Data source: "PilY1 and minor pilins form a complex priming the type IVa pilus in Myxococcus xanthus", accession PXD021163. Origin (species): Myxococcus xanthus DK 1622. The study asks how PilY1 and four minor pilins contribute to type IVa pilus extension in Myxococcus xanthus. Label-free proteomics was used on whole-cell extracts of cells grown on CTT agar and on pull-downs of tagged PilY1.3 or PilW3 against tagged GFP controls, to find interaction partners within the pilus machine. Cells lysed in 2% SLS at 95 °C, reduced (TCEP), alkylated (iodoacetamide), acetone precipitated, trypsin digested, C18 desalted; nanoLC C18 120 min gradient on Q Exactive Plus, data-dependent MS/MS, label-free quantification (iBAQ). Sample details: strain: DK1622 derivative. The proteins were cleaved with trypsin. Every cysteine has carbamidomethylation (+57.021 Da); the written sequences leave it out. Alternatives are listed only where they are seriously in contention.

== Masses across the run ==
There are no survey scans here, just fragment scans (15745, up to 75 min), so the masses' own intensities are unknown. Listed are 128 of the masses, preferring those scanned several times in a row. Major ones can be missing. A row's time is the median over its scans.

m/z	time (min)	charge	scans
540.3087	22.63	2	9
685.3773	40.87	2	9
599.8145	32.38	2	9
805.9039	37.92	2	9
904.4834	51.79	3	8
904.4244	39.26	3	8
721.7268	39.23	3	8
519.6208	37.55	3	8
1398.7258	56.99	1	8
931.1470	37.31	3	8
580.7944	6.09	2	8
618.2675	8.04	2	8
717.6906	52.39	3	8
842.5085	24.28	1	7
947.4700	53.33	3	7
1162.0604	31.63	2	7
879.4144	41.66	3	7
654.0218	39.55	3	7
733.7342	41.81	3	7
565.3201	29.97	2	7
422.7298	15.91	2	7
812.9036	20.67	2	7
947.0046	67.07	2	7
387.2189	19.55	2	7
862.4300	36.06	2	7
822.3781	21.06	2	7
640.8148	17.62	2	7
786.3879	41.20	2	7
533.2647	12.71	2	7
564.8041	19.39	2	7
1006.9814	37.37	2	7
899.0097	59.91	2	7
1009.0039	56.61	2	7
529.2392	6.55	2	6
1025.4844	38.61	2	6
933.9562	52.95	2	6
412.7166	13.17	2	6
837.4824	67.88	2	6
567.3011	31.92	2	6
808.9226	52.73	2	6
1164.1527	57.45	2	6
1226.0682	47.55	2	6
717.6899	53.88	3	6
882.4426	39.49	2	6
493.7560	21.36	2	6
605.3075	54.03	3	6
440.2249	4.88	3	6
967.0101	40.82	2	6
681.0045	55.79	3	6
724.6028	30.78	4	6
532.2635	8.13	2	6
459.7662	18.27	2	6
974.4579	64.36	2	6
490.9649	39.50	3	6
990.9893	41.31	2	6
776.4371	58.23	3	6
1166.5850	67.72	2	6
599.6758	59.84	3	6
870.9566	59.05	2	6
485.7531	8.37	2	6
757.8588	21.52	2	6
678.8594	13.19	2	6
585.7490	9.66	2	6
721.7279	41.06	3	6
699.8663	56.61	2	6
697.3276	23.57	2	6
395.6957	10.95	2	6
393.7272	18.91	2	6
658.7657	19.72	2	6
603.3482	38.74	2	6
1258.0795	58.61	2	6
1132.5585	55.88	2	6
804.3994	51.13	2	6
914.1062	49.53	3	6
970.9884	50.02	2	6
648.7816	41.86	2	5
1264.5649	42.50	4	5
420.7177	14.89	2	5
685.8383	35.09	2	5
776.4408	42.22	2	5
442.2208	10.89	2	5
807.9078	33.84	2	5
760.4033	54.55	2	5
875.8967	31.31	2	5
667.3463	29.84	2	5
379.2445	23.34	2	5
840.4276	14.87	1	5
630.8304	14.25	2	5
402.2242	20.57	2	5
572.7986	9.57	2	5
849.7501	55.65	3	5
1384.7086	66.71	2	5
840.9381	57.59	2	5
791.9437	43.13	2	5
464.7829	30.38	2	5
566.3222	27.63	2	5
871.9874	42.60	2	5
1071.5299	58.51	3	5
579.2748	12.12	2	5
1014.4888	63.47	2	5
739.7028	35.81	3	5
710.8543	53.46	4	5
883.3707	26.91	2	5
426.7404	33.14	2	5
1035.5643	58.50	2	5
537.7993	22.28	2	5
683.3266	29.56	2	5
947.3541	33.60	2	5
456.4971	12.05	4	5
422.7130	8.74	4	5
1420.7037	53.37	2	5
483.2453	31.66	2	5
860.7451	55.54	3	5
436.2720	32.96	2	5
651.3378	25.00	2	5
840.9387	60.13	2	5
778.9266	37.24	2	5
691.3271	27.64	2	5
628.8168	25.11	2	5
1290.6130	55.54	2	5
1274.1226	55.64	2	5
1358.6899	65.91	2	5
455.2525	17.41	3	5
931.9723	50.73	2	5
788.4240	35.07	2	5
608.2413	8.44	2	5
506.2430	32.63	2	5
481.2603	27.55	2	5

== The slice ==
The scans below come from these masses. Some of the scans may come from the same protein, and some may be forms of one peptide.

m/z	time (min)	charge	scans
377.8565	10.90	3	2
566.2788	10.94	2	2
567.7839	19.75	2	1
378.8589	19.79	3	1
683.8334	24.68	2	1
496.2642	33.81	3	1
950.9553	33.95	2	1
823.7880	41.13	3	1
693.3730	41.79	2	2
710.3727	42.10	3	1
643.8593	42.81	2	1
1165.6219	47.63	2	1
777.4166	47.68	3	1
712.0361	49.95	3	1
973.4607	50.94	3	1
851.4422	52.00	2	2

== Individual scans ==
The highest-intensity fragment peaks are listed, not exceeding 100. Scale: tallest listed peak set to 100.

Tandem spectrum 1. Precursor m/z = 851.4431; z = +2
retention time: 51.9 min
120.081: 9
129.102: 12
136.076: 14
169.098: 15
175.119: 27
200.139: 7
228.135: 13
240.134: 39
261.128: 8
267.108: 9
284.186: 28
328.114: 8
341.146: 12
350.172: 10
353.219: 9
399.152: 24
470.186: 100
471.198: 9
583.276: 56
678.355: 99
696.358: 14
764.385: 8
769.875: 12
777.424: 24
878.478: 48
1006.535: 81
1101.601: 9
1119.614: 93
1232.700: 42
Best match: DDPAAILQTVPGVYSR [99%]
Assignments: {"136.08": "imm Y", "169.10": "internal-PA", "175.12": "y1", "240.13": "internal-PAA", "328.11": "b3", "350.17": "internal-VYS", "353.22": "internal-PAAI", "399.15": "b4", "470.19": "b5", "583.28": "b6", "678.36": "y6", "696.36": "b7", "777.42": "y7", "878.48": "y8", "1006.54": "y9", "1101.60": "y10-H2O", "1119.61": "y10", "1232.70": "y11"}

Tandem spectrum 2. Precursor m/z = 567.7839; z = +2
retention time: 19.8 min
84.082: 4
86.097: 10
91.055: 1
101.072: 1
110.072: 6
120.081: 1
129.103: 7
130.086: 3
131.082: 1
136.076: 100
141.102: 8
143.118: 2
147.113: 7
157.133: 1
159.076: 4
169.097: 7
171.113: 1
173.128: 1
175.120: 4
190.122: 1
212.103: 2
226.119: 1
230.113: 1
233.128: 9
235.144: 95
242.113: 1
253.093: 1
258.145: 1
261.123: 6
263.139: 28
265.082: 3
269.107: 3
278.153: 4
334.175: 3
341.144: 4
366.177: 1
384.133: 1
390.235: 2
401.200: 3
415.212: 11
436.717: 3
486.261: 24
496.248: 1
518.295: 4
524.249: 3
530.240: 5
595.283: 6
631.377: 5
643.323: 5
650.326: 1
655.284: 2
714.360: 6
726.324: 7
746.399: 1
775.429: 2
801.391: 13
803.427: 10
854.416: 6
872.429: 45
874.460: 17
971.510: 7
Best match: YVASALDHMK [99%]
Assignments: {"84.08": "imm K-NH3", "86.10": "imm L/I", "110.07": "imm H", "129.10": "y1-H2O", "130.09": "y1-NH3", "131.08": "internal-AS-CO", "136.08": "imm Y", "143.12": "internal-VA-CO", "147.11": "y1", "159.08": "internal-AS", "171.11": "internal-VA", "212.10": "internal-ASA-H2O", "230.11": "internal-ASA", "235.14": "a2", "253.09": "internal-DH", "258.15": "internal-VAS", "261.12": "y2-NH3", "263.14": "b2", "269.11": "internal-HM", "278.15": "y2", "334.18": "b3", "366.18": "internal-LDH", "384.13": "internal-DHM", "401.20": "y7^2", "415.21": "y3", "436.72": "y8^2", "530.24": "y4", "643.32": "y5", "714.36": "y6", "801.39": "y7", "854.42": "y8-H2O", "872.43": "y8"}

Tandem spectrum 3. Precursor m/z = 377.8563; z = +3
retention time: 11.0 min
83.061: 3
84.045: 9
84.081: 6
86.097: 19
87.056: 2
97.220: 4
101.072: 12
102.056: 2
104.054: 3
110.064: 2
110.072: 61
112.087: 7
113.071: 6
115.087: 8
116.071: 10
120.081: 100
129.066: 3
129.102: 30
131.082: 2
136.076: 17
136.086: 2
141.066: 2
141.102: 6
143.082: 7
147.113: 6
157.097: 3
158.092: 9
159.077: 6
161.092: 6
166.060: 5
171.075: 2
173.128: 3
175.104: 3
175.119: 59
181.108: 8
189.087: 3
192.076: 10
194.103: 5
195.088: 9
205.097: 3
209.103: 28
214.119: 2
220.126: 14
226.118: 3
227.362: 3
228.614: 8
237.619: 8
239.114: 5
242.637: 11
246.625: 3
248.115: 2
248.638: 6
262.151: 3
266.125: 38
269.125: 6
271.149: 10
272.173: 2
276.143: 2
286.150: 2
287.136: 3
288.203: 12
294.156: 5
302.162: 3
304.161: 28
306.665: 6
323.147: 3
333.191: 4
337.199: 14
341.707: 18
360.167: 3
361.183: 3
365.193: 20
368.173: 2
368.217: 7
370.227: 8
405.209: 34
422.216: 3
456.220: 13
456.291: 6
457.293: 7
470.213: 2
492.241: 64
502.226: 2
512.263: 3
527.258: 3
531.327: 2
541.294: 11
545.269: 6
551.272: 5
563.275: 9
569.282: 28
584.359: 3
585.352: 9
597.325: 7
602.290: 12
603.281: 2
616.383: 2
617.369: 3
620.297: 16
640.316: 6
Best match: AHGVFGASTER [99%]
Assignments: {"84.05": "imm E-H2O", "101.07": "internal-GA-CO", "102.06": "imm E", "110.07": "imm H", "112.09": "imm R-NH3", "120.08": "imm F", "129.07": "internal-GA", "129.10": "internal-GV-CO", "131.08": "internal-AS-CO", "141.07": "internal-AS-H2O", "157.10": "internal-GV", "158.09": "y1-NH3", "159.08": "internal-AS", "161.09": "internal-ST-CO", "171.08": "internal-ST-H2O", "175.12": "y1", "181.11": "a2", "189.09": "internal-ST", "194.10": "y3-H2O^2", "195.09": "internal-HG", "205.10": "internal-FG", "209.10": "b2", "237.62": "y4-H2O^2", "246.63": "y4^2", "248.12": "b3-H2O", "266.13": "b3", "276.14": "b6-H2O^2", "286.15": "y2-H2O", "287.14": "y2-NH3", "294.16": "internal-HGV", "304.16": "y2", "337.20": "a4", "365.19": "b4", "405.21": "y3", "492.24": "y4", "512.26": "b5", "545.27": "y5-H2O", "551.27": "b6-H2O", "563.28": "y5", "569.28": "b6", "602.29": "y6-H2O", "620.30": "y6", "640.32": "b7"}

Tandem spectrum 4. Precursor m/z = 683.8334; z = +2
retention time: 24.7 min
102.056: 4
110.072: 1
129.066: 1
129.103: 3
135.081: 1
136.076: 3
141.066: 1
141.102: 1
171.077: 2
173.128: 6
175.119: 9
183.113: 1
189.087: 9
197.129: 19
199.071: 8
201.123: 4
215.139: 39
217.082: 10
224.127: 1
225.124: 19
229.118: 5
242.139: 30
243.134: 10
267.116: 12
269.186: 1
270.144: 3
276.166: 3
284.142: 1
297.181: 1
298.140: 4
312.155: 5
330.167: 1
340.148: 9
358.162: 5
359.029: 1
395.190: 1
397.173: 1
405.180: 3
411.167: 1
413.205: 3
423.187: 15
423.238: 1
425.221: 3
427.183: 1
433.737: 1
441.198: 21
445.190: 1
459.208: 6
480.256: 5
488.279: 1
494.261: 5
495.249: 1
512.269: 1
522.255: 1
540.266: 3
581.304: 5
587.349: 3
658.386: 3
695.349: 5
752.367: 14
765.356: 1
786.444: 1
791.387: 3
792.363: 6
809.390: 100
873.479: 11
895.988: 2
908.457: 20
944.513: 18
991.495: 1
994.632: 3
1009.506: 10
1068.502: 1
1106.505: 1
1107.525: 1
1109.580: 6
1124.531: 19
Best match: ELDTVGGNTGFTR [99%]
Assignments: {"102.06": "a1", "173.13": "internal-TV-CO", "175.12": "y1", "183.11": "internal-TV-H2O", "189.09": "internal-DT-CO", "199.07": "internal-DT-H2O", "201.12": "internal-TV", "215.14": "a2", "217.08": "internal-DT", "225.12": "b2-H2O", "229.12": "internal-LD", "243.13": "b2", "276.17": "y2", "330.17": "a3", "340.15": "b3-H2O", "358.16": "b3", "423.24": "y3", "441.20": "b4-H2O", "459.21": "b4", "480.26": "y4", "540.27": "b5-H2O", "581.30": "y5", "695.35": "y6", "752.37": "y7", "791.39": "y8-H2O", "792.36": "y8-NH3", "809.39": "y8", "908.46": "y9", "991.50": "y10-H2O", "1009.51": "y10", "1124.53": "y11"}

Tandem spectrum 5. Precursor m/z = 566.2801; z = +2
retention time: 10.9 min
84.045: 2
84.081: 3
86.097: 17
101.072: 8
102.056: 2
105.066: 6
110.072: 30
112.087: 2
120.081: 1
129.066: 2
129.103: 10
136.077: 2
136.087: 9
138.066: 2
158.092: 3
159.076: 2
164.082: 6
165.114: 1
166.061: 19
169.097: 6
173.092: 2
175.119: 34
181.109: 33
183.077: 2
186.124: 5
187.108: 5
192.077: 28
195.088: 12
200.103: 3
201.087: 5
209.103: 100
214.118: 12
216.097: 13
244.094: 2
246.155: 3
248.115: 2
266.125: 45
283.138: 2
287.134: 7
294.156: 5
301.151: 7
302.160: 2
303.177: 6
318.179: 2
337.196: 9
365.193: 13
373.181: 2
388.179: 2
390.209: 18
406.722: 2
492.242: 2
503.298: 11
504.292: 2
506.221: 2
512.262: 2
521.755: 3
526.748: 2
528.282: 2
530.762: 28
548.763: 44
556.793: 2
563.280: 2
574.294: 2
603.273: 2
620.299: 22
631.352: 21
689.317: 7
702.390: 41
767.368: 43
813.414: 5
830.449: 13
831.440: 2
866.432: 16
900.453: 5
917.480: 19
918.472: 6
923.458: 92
Same neutral mass as scan 3, at another charge and at about the same time. The peaks in common include that scan's b2, b3, b4, b5, y1, y4, y5 and y6.
Best match: AHGVFGASTER [99%]
Assignments: {"84.05": "imm E-H2O", "101.07": "internal-GA-CO", "102.06": "imm E", "110.07": "imm H", "112.09": "imm R-NH3", "120.08": "imm F", "129.07": "internal-GA", "158.09": "y1-NH3", "159.08": "internal-AS", "175.12": "y1", "181.11": "a2", "195.09": "internal-HG", "209.10": "b2", "216.10": "internal-GAS", "248.12": "b3-H2O", "266.13": "b3", "287.13": "y2-NH3", "294.16": "internal-HGV", "337.20": "a4", "365.19": "b4", "388.18": "y3-NH3", "492.24": "y4", "512.26": "b5", "521.76": "y10-H2O^2", "530.76": "y10^2", "563.28": "y5", "603.27": "y6-NH3", "620.30": "y6", "767.37": "y7", "866.43": "y8", "923.46": "y9"}

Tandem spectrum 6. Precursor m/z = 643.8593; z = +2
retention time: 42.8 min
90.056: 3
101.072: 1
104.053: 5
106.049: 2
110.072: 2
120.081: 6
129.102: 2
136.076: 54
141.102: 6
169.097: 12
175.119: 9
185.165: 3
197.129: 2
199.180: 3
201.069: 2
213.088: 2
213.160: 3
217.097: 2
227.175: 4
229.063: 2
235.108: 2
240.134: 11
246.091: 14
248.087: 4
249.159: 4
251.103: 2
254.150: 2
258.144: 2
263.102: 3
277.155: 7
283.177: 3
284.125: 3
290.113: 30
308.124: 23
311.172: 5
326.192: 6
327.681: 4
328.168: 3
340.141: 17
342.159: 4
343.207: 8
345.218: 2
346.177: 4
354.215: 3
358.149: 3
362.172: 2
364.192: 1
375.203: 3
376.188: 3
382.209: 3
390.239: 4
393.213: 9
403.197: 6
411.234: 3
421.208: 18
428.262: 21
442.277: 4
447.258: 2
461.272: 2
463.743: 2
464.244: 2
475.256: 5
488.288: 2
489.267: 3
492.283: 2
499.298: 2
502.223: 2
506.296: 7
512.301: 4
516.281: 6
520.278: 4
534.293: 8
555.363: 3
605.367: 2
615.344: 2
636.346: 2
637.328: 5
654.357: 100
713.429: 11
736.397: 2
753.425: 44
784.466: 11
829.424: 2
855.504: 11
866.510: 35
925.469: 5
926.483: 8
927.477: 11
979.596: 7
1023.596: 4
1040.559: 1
Best match: GSYLLVPEGPVR [99%]
Assignments: {"136.08": "imm Y", "175.12": "y1", "185.17": "internal-LV-CO", "197.13": "internal-VP", "199.18": "internal-LL-CO", "213.16": "internal-LV", "227.18": "internal-LL", "249.16": "internal-YL-CO", "251.10": "internal-SY", "254.15": "internal-GPV", "277.16": "internal-YL", "284.13": "internal-PEG", "290.11": "b3-H2O", "308.12": "b3", "327.68": "y6^2", "354.22": "y3-NH3", "390.24": "internal-YLL", "393.21": "a4", "403.20": "b4-H2O", "411.23": "y4-NH3", "421.21": "b4", "428.26": "y4", "506.30": "a5", "516.28": "b5-H2O", "534.29": "b5", "615.34": "y11^2", "636.35": "y6-H2O", "637.33": "y6-NH3", "654.36": "y6", "736.40": "y7-NH3", "753.43": "y7", "866.51": "y8", "979.60": "y9"}
Likely interfering peptide: FDPAAAASLVPAR (2+), giving b2 263.10, y3 343.21, y4 442.28, y5 555.36, y7 713.43, y8 784.47, y9 855.50, y11 1023.60

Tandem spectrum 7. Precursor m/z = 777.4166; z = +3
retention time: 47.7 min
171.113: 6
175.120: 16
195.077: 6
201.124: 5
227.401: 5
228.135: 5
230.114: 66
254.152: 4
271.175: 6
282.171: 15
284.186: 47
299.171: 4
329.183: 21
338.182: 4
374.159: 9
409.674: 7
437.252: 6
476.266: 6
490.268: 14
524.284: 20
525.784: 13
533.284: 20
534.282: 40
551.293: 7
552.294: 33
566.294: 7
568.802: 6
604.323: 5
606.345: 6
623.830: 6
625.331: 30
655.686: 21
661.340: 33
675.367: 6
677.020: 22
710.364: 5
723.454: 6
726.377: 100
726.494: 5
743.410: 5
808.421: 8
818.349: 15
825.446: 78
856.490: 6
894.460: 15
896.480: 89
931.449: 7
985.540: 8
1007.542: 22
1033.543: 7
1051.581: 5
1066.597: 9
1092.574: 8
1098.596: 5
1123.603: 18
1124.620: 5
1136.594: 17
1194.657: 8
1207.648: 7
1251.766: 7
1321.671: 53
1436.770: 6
Best match: TQVVLSHELEAGGLAVTTSVYR [99%]
Assignments: {"171.11": "internal-GL", "175.12": "y1", "201.12": "internal-LS", "228.14": "internal-QV", "230.11": "b2", "299.17": "internal-AGGL", "329.18": "b3", "338.18": "y2", "437.25": "y3", "524.28": "y4", "568.80": "b10^2", "604.32": "b11^2", "623.83": "b12-H2O^2", "625.33": "y5", "661.34": "b13^2", "710.36": "y14-NH3^2", "726.38": "y6", "808.42": "y7-NH3", "825.45": "y7", "894.46": "b8", "896.48": "y8", "1007.54": "b9", "1066.60": "y10", "1123.60": "y11", "1136.59": "b10", "1194.66": "y12", "1207.65": "b11", "1321.67": "b13", "1436.77": "y14"}

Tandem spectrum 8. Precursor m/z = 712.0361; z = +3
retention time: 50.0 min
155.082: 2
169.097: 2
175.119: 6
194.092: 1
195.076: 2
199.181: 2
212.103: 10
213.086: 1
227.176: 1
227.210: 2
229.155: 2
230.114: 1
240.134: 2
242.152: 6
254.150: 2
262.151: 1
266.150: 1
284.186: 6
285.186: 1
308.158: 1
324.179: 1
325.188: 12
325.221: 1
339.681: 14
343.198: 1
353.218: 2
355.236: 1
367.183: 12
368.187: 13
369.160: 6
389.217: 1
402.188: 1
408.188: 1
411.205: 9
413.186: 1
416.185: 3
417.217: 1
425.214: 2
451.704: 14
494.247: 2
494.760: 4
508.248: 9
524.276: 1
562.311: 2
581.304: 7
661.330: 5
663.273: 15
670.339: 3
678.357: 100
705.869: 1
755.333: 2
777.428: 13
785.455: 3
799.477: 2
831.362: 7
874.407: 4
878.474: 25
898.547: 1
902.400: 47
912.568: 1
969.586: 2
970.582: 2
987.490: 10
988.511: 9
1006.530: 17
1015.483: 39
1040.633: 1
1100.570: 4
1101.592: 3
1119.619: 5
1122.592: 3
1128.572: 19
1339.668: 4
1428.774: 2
Compared with scan 1, this peptide measures about 432.21 Da heavier. Shared peaks include scan 1's y1, y6, y7, y8, y9 and y10. Moved by the same mass: scan 1's b4 to 831.36 (b7 here), b5 to 902.40 (b8 here), b6 to 1015.48 (b9 here), b7 to 1128.57 (b10 here).
Best match: FERDDPAAILQTVPGVYSR [99%]
Assignments: {"155.08": "internal-PG", "169.10": "internal-PA", "175.12": "y1", "199.18": "internal-IL-CO", "212.10": "internal-QT-H2O", "213.09": "internal-DP", "227.18": "internal-IL", "230.11": "internal-QT", "240.13": "internal-PAA", "242.15": "internal-LQ", "254.15": "internal-VPG", "262.15": "y2", "325.19": "internal-LQT-H2O", "339.68": "y6^2", "343.20": "internal-LQT", "353.22": "internal-PAAI", "355.24": "internal-ILQ", "389.22": "y7^2", "408.19": "y3-NH3", "416.19": "b7^2", "417.22": "internal-PGVY", "425.21": "y3", "451.70": "b8^2", "494.76": "y9-H2O^2", "508.25": "b9^2", "581.30": "y5", "661.33": "y6-NH3", "663.27": "b5", "670.34": "b12-H2O^2", "678.36": "y6", "777.43": "y7", "831.36": "b7", "874.41": "a8", "878.47": "y8", "902.40": "b8", "987.49": "a9", "1006.53": "y9", "1015.48": "b9", "1100.57": "a10", "1119.62": "y10", "1128.57": "b10", "1339.67": "b12-H2O"}

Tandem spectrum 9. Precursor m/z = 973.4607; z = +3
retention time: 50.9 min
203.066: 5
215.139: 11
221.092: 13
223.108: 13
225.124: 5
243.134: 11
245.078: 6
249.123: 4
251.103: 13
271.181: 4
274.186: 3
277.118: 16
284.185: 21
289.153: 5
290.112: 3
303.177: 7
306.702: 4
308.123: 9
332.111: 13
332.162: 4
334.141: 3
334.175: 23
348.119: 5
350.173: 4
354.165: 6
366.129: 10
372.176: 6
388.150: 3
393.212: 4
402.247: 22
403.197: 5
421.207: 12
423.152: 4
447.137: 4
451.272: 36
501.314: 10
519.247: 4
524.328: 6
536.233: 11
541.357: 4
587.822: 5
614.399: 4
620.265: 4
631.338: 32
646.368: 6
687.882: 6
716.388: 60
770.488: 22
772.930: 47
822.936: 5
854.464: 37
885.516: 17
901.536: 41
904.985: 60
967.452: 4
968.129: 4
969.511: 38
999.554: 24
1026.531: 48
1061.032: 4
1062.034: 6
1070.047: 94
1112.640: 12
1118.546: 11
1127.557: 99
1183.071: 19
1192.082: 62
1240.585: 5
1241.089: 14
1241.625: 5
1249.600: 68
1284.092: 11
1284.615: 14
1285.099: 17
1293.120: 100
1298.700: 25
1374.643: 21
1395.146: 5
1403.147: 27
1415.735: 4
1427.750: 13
Best match: LGYSDEDSNETYLGLSSADFAAAPLRR [99%]
Assignments: {"203.07": "internal-SD", "221.09": "internal-GY", "223.11": "internal-YS-CO", "245.08": "internal-DE", "251.10": "internal-YS", "271.18": "y4^2", "290.11": "internal-GYS-H2O", "306.70": "y5^2", "308.12": "internal-GYS", "332.11": "internal-SDE", "334.14": "internal-ADF", "334.18": "b3", "348.12": "internal-YSD-H2O", "366.13": "internal-YSD", "393.21": "a4", "403.20": "b4-H2O", "421.21": "b4", "423.15": "internal-GYSD", "447.14": "internal-SDED", "451.27": "y8^2", "524.33": "y4-NH3", "536.23": "b5", "541.36": "y4", "587.82": "y11^2", "631.34": "y12^2", "687.88": "y13^2", "716.39": "y14^2", "772.93": "y15^2", "854.46": "y16^2", "901.54": "y8", "904.99": "y17^2", "967.45": "prec-H2O^3", "969.51": "y18^2", "1026.53": "y19^2", "1061.03": "y20-H2O^2", "1070.05": "y20^2", "1118.55": "y21-H2O^2", "1127.56": "y21^2", "1183.07": "y22-H2O^2", "1192.08": "y22^2", "1240.59": "y23-H2O^2", "1241.09": "y23-NH3^2", "1249.60": "y23^2", "1284.09": "y24-H2O^2", "1284.62": "y24-NH3^2", "1293.12": "y24^2", "1374.64": "y25^2", "1403.15": "y26^2"}

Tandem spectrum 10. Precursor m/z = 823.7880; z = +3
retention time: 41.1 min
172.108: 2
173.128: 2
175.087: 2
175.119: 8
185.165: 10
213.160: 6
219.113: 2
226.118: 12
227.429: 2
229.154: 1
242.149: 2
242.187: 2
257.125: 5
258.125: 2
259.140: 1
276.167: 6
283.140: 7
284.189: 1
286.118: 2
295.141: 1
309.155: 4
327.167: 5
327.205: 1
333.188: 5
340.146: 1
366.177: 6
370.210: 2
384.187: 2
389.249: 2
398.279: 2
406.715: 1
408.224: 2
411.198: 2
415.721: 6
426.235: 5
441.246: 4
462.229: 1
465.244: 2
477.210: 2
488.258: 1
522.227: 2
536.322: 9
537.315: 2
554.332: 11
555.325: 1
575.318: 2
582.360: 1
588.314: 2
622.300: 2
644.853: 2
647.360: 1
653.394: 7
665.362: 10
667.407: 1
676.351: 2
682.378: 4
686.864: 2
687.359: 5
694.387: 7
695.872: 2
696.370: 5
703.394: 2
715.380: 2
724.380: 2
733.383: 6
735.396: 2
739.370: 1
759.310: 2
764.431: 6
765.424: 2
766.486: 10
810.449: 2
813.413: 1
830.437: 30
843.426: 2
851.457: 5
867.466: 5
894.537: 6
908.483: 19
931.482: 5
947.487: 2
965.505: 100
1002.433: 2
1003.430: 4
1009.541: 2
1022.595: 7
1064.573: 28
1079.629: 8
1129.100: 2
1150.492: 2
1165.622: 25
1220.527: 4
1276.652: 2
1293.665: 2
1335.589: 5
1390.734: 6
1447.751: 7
Best match: VLKGPSAIQQGPQTVGGSVEFITR [99%]
Assignments: {"175.12": "y1", "185.17": "a2", "213.16": "b2", "226.12": "internal-PQ", "242.15": "internal-IQ", "242.19": "internal-LK", "257.13": "internal-QQ", "259.14": "y2-NH3", "276.17": "y2", "283.14": "internal-QGP", "309.16": "internal-PQT-H2O", "327.17": "internal-PQT", "327.21": "b7^2", "333.19": "y5^2", "370.21": "internal-IQQ", "384.19": "internal-GPQT", "389.25": "y3", "398.28": "b4", "411.20": "internal-QQGP", "426.24": "y7^2", "441.25": "internal-AIQQ", "536.32": "y4", "582.36": "b6", "653.39": "b7", "665.36": "y5", "686.86": "y13-H2O^2", "687.36": "y13-NH3^2", "694.39": "b14-H2O^2", "695.87": "y13^2", "703.39": "b14^2", "715.38": "y14-H2O^2", "724.38": "y14^2", "764.43": "y6", "766.49": "b8", "843.43": "y16-H2O^2", "851.46": "y7", "894.54": "b9", "908.48": "y8", "947.49": "y9-H2O", "965.51": "y9", "1022.60": "b10", "1064.57": "y10", "1079.63": "b11", "1129.10": "y22^2", "1165.62": "y11", "1276.65": "y12-NH3", "1390.73": "y13", "1447.75": "y14"}

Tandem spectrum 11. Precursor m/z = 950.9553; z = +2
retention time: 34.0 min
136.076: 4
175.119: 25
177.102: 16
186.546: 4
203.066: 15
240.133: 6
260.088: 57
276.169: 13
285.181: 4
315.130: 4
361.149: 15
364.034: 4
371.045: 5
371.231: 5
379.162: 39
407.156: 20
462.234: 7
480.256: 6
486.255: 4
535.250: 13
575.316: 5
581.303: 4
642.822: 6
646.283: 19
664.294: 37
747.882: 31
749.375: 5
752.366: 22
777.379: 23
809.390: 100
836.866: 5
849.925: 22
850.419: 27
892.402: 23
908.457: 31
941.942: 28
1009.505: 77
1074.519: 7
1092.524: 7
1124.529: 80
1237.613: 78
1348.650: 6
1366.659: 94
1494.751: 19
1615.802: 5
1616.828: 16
Compared with scan 4, this peptide measures about 534.24 Da heavier. Shared peaks include scan 4's y2, y4, y5, y7, y8, y9, y10 and y11. Moved by the same mass: scan 4's b2 to 777.38 (b7 here), b3 to 892.40 (b8 here).
Best match: SDGFKELDTVGGNTGFTR [99%]
Assignments: {"175.12": "y1", "203.07": "b2", "260.09": "b3", "276.17": "y2", "371.23": "internal-KEL", "379.16": "a4", "407.16": "b4", "462.23": "internal-GFKE", "480.26": "y4", "486.26": "internal-KELD", "535.25": "b5", "581.30": "y5", "646.28": "b6-H2O", "664.29": "b6", "747.88": "y14^2", "752.37": "y7", "777.38": "b7", "809.39": "y8", "849.93": "y16^2", "850.42": "y16^2 isotope", "892.40": "b8", "908.46": "y9", "941.94": "prec-H2O^2", "1009.51": "y10", "1074.52": "b10-H2O", "1092.52": "b10", "1124.53": "y11", "1237.61": "y12", "1348.65": "y13-H2O", "1366.66": "y13", "1494.75": "y14"}

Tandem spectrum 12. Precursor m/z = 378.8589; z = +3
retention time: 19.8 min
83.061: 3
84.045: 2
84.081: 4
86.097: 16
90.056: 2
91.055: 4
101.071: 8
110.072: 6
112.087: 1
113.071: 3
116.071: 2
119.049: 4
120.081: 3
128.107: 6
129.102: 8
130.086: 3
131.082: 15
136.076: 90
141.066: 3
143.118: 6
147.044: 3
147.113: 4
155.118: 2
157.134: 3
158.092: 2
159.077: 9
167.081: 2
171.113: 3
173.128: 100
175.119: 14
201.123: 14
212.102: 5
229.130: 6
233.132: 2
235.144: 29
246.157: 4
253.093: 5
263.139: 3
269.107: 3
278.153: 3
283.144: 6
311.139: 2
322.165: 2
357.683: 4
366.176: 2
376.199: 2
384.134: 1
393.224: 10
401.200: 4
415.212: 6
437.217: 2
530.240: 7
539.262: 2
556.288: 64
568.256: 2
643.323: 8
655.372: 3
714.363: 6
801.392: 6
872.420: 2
Same neutral mass as scan 2, in a different charge state and at about the same time. The peaks in common include scan 2's y1, y2, y3, y4, y5, y6, y7 and y7^2.
Best match: YVASALDHMK [99%]
Assignments: {"84.08": "imm K-NH3", "86.10": "imm L/I", "110.07": "imm H", "129.10": "y1-H2O", "130.09": "y1-NH3", "136.08": "imm Y", "147.11": "y1", "235.14": "a2", "263.14": "b2", "278.15": "y2", "322.17": "y5^2", "357.68": "y6^2", "366.18": "internal-LDH", "384.13": "internal-DHM", "401.20": "y7^2", "415.21": "y3", "437.22": "internal-ALDH", "530.24": "y4", "643.32": "y5", "714.36": "y6", "801.39": "y7"}

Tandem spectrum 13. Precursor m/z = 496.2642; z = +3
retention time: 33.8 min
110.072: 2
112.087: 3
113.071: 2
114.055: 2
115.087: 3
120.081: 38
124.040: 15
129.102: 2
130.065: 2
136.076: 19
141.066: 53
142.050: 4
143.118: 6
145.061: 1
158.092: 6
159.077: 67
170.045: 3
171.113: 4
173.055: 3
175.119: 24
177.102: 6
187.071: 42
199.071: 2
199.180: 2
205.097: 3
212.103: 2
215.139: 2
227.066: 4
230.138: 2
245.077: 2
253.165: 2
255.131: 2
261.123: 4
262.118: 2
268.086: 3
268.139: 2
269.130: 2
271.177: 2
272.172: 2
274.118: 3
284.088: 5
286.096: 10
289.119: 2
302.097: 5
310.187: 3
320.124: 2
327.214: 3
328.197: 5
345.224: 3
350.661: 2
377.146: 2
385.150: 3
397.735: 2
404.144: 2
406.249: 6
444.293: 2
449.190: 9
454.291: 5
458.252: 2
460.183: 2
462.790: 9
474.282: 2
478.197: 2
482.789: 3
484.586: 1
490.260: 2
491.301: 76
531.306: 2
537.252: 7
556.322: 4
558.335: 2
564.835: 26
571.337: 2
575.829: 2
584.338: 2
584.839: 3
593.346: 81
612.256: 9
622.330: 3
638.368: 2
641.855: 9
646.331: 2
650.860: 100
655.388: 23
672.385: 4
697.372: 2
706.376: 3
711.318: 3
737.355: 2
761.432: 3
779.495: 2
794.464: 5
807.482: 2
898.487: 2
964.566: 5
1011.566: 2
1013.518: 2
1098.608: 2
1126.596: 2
Best match: GEDGFGLRPNVGLR [99%]
Assignments: {"112.09": "imm R-NH3", "120.08": "imm F", "143.12": "internal-GL-CO", "145.06": "internal-DG-CO", "158.09": "y1-NH3", "159.08": "a2", "171.11": "internal-GL", "173.06": "internal-DG", "175.12": "y1", "177.10": "internal-GF-CO", "187.07": "b2", "205.10": "internal-GF", "212.10": "internal-PN", "227.07": "internal-ED-H2O", "245.08": "internal-ED", "262.12": "internal-GFG", "271.18": "y2-NH3", "284.09": "b3-H2O", "302.10": "b3", "320.12": "internal-DGF", "327.21": "y3-H2O", "328.20": "y6^2", "345.22": "y3", "377.15": "internal-DGFG", "397.74": "y7-NH3^2", "406.25": "y7^2", "444.29": "y4", "462.79": "y8^2", "474.28": "internal-FGLR", "482.79": "y9-NH3^2", "490.26": "prec-H2O^3", "491.30": "y9^2", "556.32": "y10-NH3^2", "558.34": "y5", "564.84": "y10^2", "593.35": "y11^2", "638.37": "y6-NH3", "641.86": "y12-H2O^2", "650.86": "y12^2", "655.39": "y6", "706.38": "y13-H2O^2", "794.46": "y7-NH3", "964.57": "y9-NH3"}

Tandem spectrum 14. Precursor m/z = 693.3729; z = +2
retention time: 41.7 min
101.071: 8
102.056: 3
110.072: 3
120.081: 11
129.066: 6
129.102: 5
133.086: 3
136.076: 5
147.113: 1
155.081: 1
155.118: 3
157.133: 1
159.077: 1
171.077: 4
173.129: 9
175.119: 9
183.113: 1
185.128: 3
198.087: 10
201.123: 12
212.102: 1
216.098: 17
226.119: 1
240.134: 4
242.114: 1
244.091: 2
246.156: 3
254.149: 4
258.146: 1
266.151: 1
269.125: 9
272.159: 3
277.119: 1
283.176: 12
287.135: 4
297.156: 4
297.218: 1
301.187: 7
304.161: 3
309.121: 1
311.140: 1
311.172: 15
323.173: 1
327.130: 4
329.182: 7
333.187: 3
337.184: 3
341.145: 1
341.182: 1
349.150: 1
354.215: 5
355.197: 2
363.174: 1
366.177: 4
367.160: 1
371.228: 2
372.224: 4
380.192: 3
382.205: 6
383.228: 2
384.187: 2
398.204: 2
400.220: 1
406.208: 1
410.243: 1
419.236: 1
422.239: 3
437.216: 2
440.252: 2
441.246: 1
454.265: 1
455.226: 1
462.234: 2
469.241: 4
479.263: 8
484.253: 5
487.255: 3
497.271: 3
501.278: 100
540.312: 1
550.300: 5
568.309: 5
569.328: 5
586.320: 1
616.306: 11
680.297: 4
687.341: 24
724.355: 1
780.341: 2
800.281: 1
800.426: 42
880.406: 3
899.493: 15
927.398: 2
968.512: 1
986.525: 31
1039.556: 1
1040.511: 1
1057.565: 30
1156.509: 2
Best match: GASIASVLADPASAR [99%]
Assignments: {"101.07": "a2", "129.07": "b2", "157.13": "internal-IA-CO", "159.08": "internal-AS", "173.13": "internal-SI-CO", "175.12": "y1", "183.11": "internal-SI-H2O", "185.13": "internal-IA", "198.09": "b3-H2O", "201.12": "internal-SI", "216.10": "b3", "240.13": "internal-ASV-H2O", "246.16": "y2", "254.15": "internal-ASI-H2O", "258.15": "internal-ASV", "272.16": "internal-ASI", "301.19": "a4", "311.17": "b4-H2O", "329.18": "b4", "333.19": "y3", "371.23": "internal-IASV", "372.22": "a5", "382.21": "b5-H2O", "400.22": "b5", "441.25": "y9-H2O^2", "469.24": "b6-H2O", "484.25": "y5-NH3", "487.26": "b6", "501.28": "y5", "568.31": "b7-H2O", "586.32": "b7", "616.31": "y6", "687.34": "y7", "800.43": "y8", "899.49": "y9", "968.51": "y10-H2O", "986.53": "y10", "1039.56": "y11-H2O", "1057.57": "y11"}

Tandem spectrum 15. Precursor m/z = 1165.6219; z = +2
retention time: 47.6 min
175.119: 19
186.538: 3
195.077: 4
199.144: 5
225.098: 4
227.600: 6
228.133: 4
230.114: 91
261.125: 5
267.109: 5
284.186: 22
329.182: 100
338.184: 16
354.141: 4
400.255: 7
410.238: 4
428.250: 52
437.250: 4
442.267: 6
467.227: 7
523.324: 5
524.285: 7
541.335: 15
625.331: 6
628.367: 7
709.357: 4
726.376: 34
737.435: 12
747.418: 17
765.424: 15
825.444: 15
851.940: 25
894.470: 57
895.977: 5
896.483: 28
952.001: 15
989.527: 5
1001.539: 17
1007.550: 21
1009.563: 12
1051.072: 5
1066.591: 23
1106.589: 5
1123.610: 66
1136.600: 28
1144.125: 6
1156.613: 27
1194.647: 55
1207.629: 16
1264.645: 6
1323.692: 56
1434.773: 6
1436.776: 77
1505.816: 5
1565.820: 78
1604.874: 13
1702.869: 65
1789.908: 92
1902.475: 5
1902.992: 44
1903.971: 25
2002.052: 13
The same neutral mass as scan 7, at another charge and at about the same time. Recurring here: scan 7's y5, y6, y7, y8, y10, y11, y12 and y14.
Best match: TQVVLSHELEAGGLAVTTSVYR [99%]
Assignments: {"175.12": "y1", "199.14": "internal-VV", "225.10": "internal-SH", "228.13": "internal-QV", "230.11": "b2", "267.11": "internal-HE", "329.18": "b3", "338.18": "y2", "354.14": "internal-SHE", "400.26": "a4", "410.24": "b4-H2O", "428.25": "b4", "437.25": "y3", "467.23": "internal-LSHE", "523.32": "b5-H2O", "524.29": "y4", "541.34": "b5", "625.33": "y5", "628.37": "b6", "709.36": "y6-NH3", "726.38": "y6", "737.44": "a7", "747.42": "b7-H2O", "765.42": "b7", "825.44": "y7", "851.94": "y16^2", "894.47": "b8", "896.48": "y8", "952.00": "y18^2", "1001.54": "y19^2", "1007.55": "b9", "1009.56": "y9", "1051.07": "y20^2", "1066.59": "y10", "1106.59": "y11-NH3", "1123.61": "y11", "1136.60": "b10", "1156.61": "prec-H2O^2", "1194.65": "y12", "1207.63": "b11", "1264.65": "b12", "1323.69": "y13", "1434.77": "b14", "1436.78": "y14", "1565.82": "y15", "1604.87": "b16", "1702.87": "y16", "1789.91": "y17", "1902.99": "y18", "2002.05": "y19"}

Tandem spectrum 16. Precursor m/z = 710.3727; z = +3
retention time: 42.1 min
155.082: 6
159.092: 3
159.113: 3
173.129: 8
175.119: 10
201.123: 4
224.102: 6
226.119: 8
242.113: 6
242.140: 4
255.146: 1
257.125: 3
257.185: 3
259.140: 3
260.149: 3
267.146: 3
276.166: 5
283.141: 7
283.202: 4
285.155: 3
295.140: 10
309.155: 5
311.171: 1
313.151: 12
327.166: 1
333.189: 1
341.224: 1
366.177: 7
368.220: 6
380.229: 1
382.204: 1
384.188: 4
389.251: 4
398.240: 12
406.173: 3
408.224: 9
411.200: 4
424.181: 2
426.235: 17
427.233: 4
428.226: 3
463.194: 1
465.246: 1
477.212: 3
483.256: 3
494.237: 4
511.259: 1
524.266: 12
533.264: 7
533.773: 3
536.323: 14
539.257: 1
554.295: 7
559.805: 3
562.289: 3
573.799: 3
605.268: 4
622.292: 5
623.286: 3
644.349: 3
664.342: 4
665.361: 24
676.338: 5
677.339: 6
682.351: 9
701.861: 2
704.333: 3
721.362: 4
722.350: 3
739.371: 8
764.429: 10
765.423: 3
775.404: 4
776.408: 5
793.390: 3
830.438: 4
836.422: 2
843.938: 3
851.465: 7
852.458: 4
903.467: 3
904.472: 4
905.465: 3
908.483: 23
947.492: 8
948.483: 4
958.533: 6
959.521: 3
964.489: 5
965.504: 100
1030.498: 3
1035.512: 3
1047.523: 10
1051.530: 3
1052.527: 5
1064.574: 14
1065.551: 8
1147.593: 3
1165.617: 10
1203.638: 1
Against scan 10, the neutral mass is about 340.25 Da lighter. Shared peaks include that scan's y4, y5, y6, y7, y8, y9, y10 and y11. Shifted by that mass: scan 10's b6 to 242.11 (b3 here), b7 to 313.15 (b4 here), b8 to 426.24 (b5 here), b9 to 554.30 (b6 here), b10 to 682.35 (b7 here).
Best match: GPSAIQQGPQTVGGSVEFITR [99%]
Assignments: {"155.08": "b2", "173.13": "internal-TV-CO", "175.12": "y1", "201.12": "internal-TV", "224.10": "b3-H2O", "226.12": "internal-PQ", "242.11": "b3", "257.13": "internal-QQ", "259.14": "y2-NH3", "260.15": "y4-NH3^2", "276.17": "y2", "283.14": "internal-QGP", "285.16": "a4", "295.14": "b4-H2O", "309.16": "internal-PQT-H2O", "313.15": "b4", "327.17": "internal-PQT", "384.19": "internal-GPQT", "389.25": "y3", "398.24": "a5", "408.22": "b5-H2O", "411.20": "internal-QQGP", "426.24": "b5", "427.23": "internal-IQQG", "483.26": "y9^2", "536.32": "y4", "554.30": "b6", "664.34": "b7-H2O", "665.36": "y5", "682.35": "b7", "721.36": "b8-H2O", "722.35": "b8-NH3", "739.37": "b8", "764.43": "y6", "836.42": "b9", "851.47": "y7", "908.48": "y8", "947.49": "y9-H2O", "948.48": "y9-NH3", "964.49": "b10", "965.50": "y9", "1047.52": "b11-H2O", "1064.57": "y10", "1165.62": "y11"}

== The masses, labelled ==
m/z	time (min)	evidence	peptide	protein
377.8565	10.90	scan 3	AHGVFGASTER	TonB dependent receptor (Q1D2E5)
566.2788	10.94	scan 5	AHGVFGASTER	TonB dependent receptor (Q1D2E5)
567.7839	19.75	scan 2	YVASALDHMK	TonB dependent receptor (Q1D2E5)
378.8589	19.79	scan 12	YVASALDHMK	TonB dependent receptor (Q1D2E5)
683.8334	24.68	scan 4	ELDTVGGNTGFTR	TonB dependent receptor (Q1D2E5)
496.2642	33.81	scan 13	GEDGFGLRPNVGLR	TonB dependent receptor (Q1D2E5)
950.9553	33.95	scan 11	SDGFKELDTVGGNTGFTR	TonB dependent receptor (Q1D2E5)
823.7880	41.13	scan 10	VLKGPSAIQQGPQTVGGSVEFITR	TonB dependent receptor (Q1D2E5)
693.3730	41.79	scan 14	GASIASVLADPASAR	TonB dependent receptor (Q1D2E5)
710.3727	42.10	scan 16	GPSAIQQGPQTVGGSVEFITR	TonB dependent receptor (Q1D2E5)
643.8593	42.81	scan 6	GSYLLVPEGPVR	TonB dependent receptor (Q1D2E5)
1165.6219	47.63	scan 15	TQVVLSHELEAGGLAVTTSVYR	TonB dependent receptor (Q1D2E5)
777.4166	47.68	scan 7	TQVVLSHELEAGGLAVTTSVYR	TonB dependent receptor (Q1D2E5)
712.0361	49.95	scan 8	FERDDPAAILQTVPGVYSR	TonB dependent receptor (Q1D2E5)
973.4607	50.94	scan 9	LGYSDEDSNETYLGLSSADFAAAPLRR	TonB dependent receptor (Q1D2E5)
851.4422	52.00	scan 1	DDPAAILQTVPGVYSR	TonB dependent receptor (Q1D2E5)

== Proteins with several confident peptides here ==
- Scans 1, 2, 3, 4, 5, 6, 7, 8, 9, 10, 11, 12, 13, 14, 15 and 16: 13 peptides of TonB dependent receptor (MXAN_5023, Q1D2E5). These scans cover residues 136-168, 211-234, 256-266, 278-295, 302-313, 320-356, 360-381 and 396-410 of its 802 residues.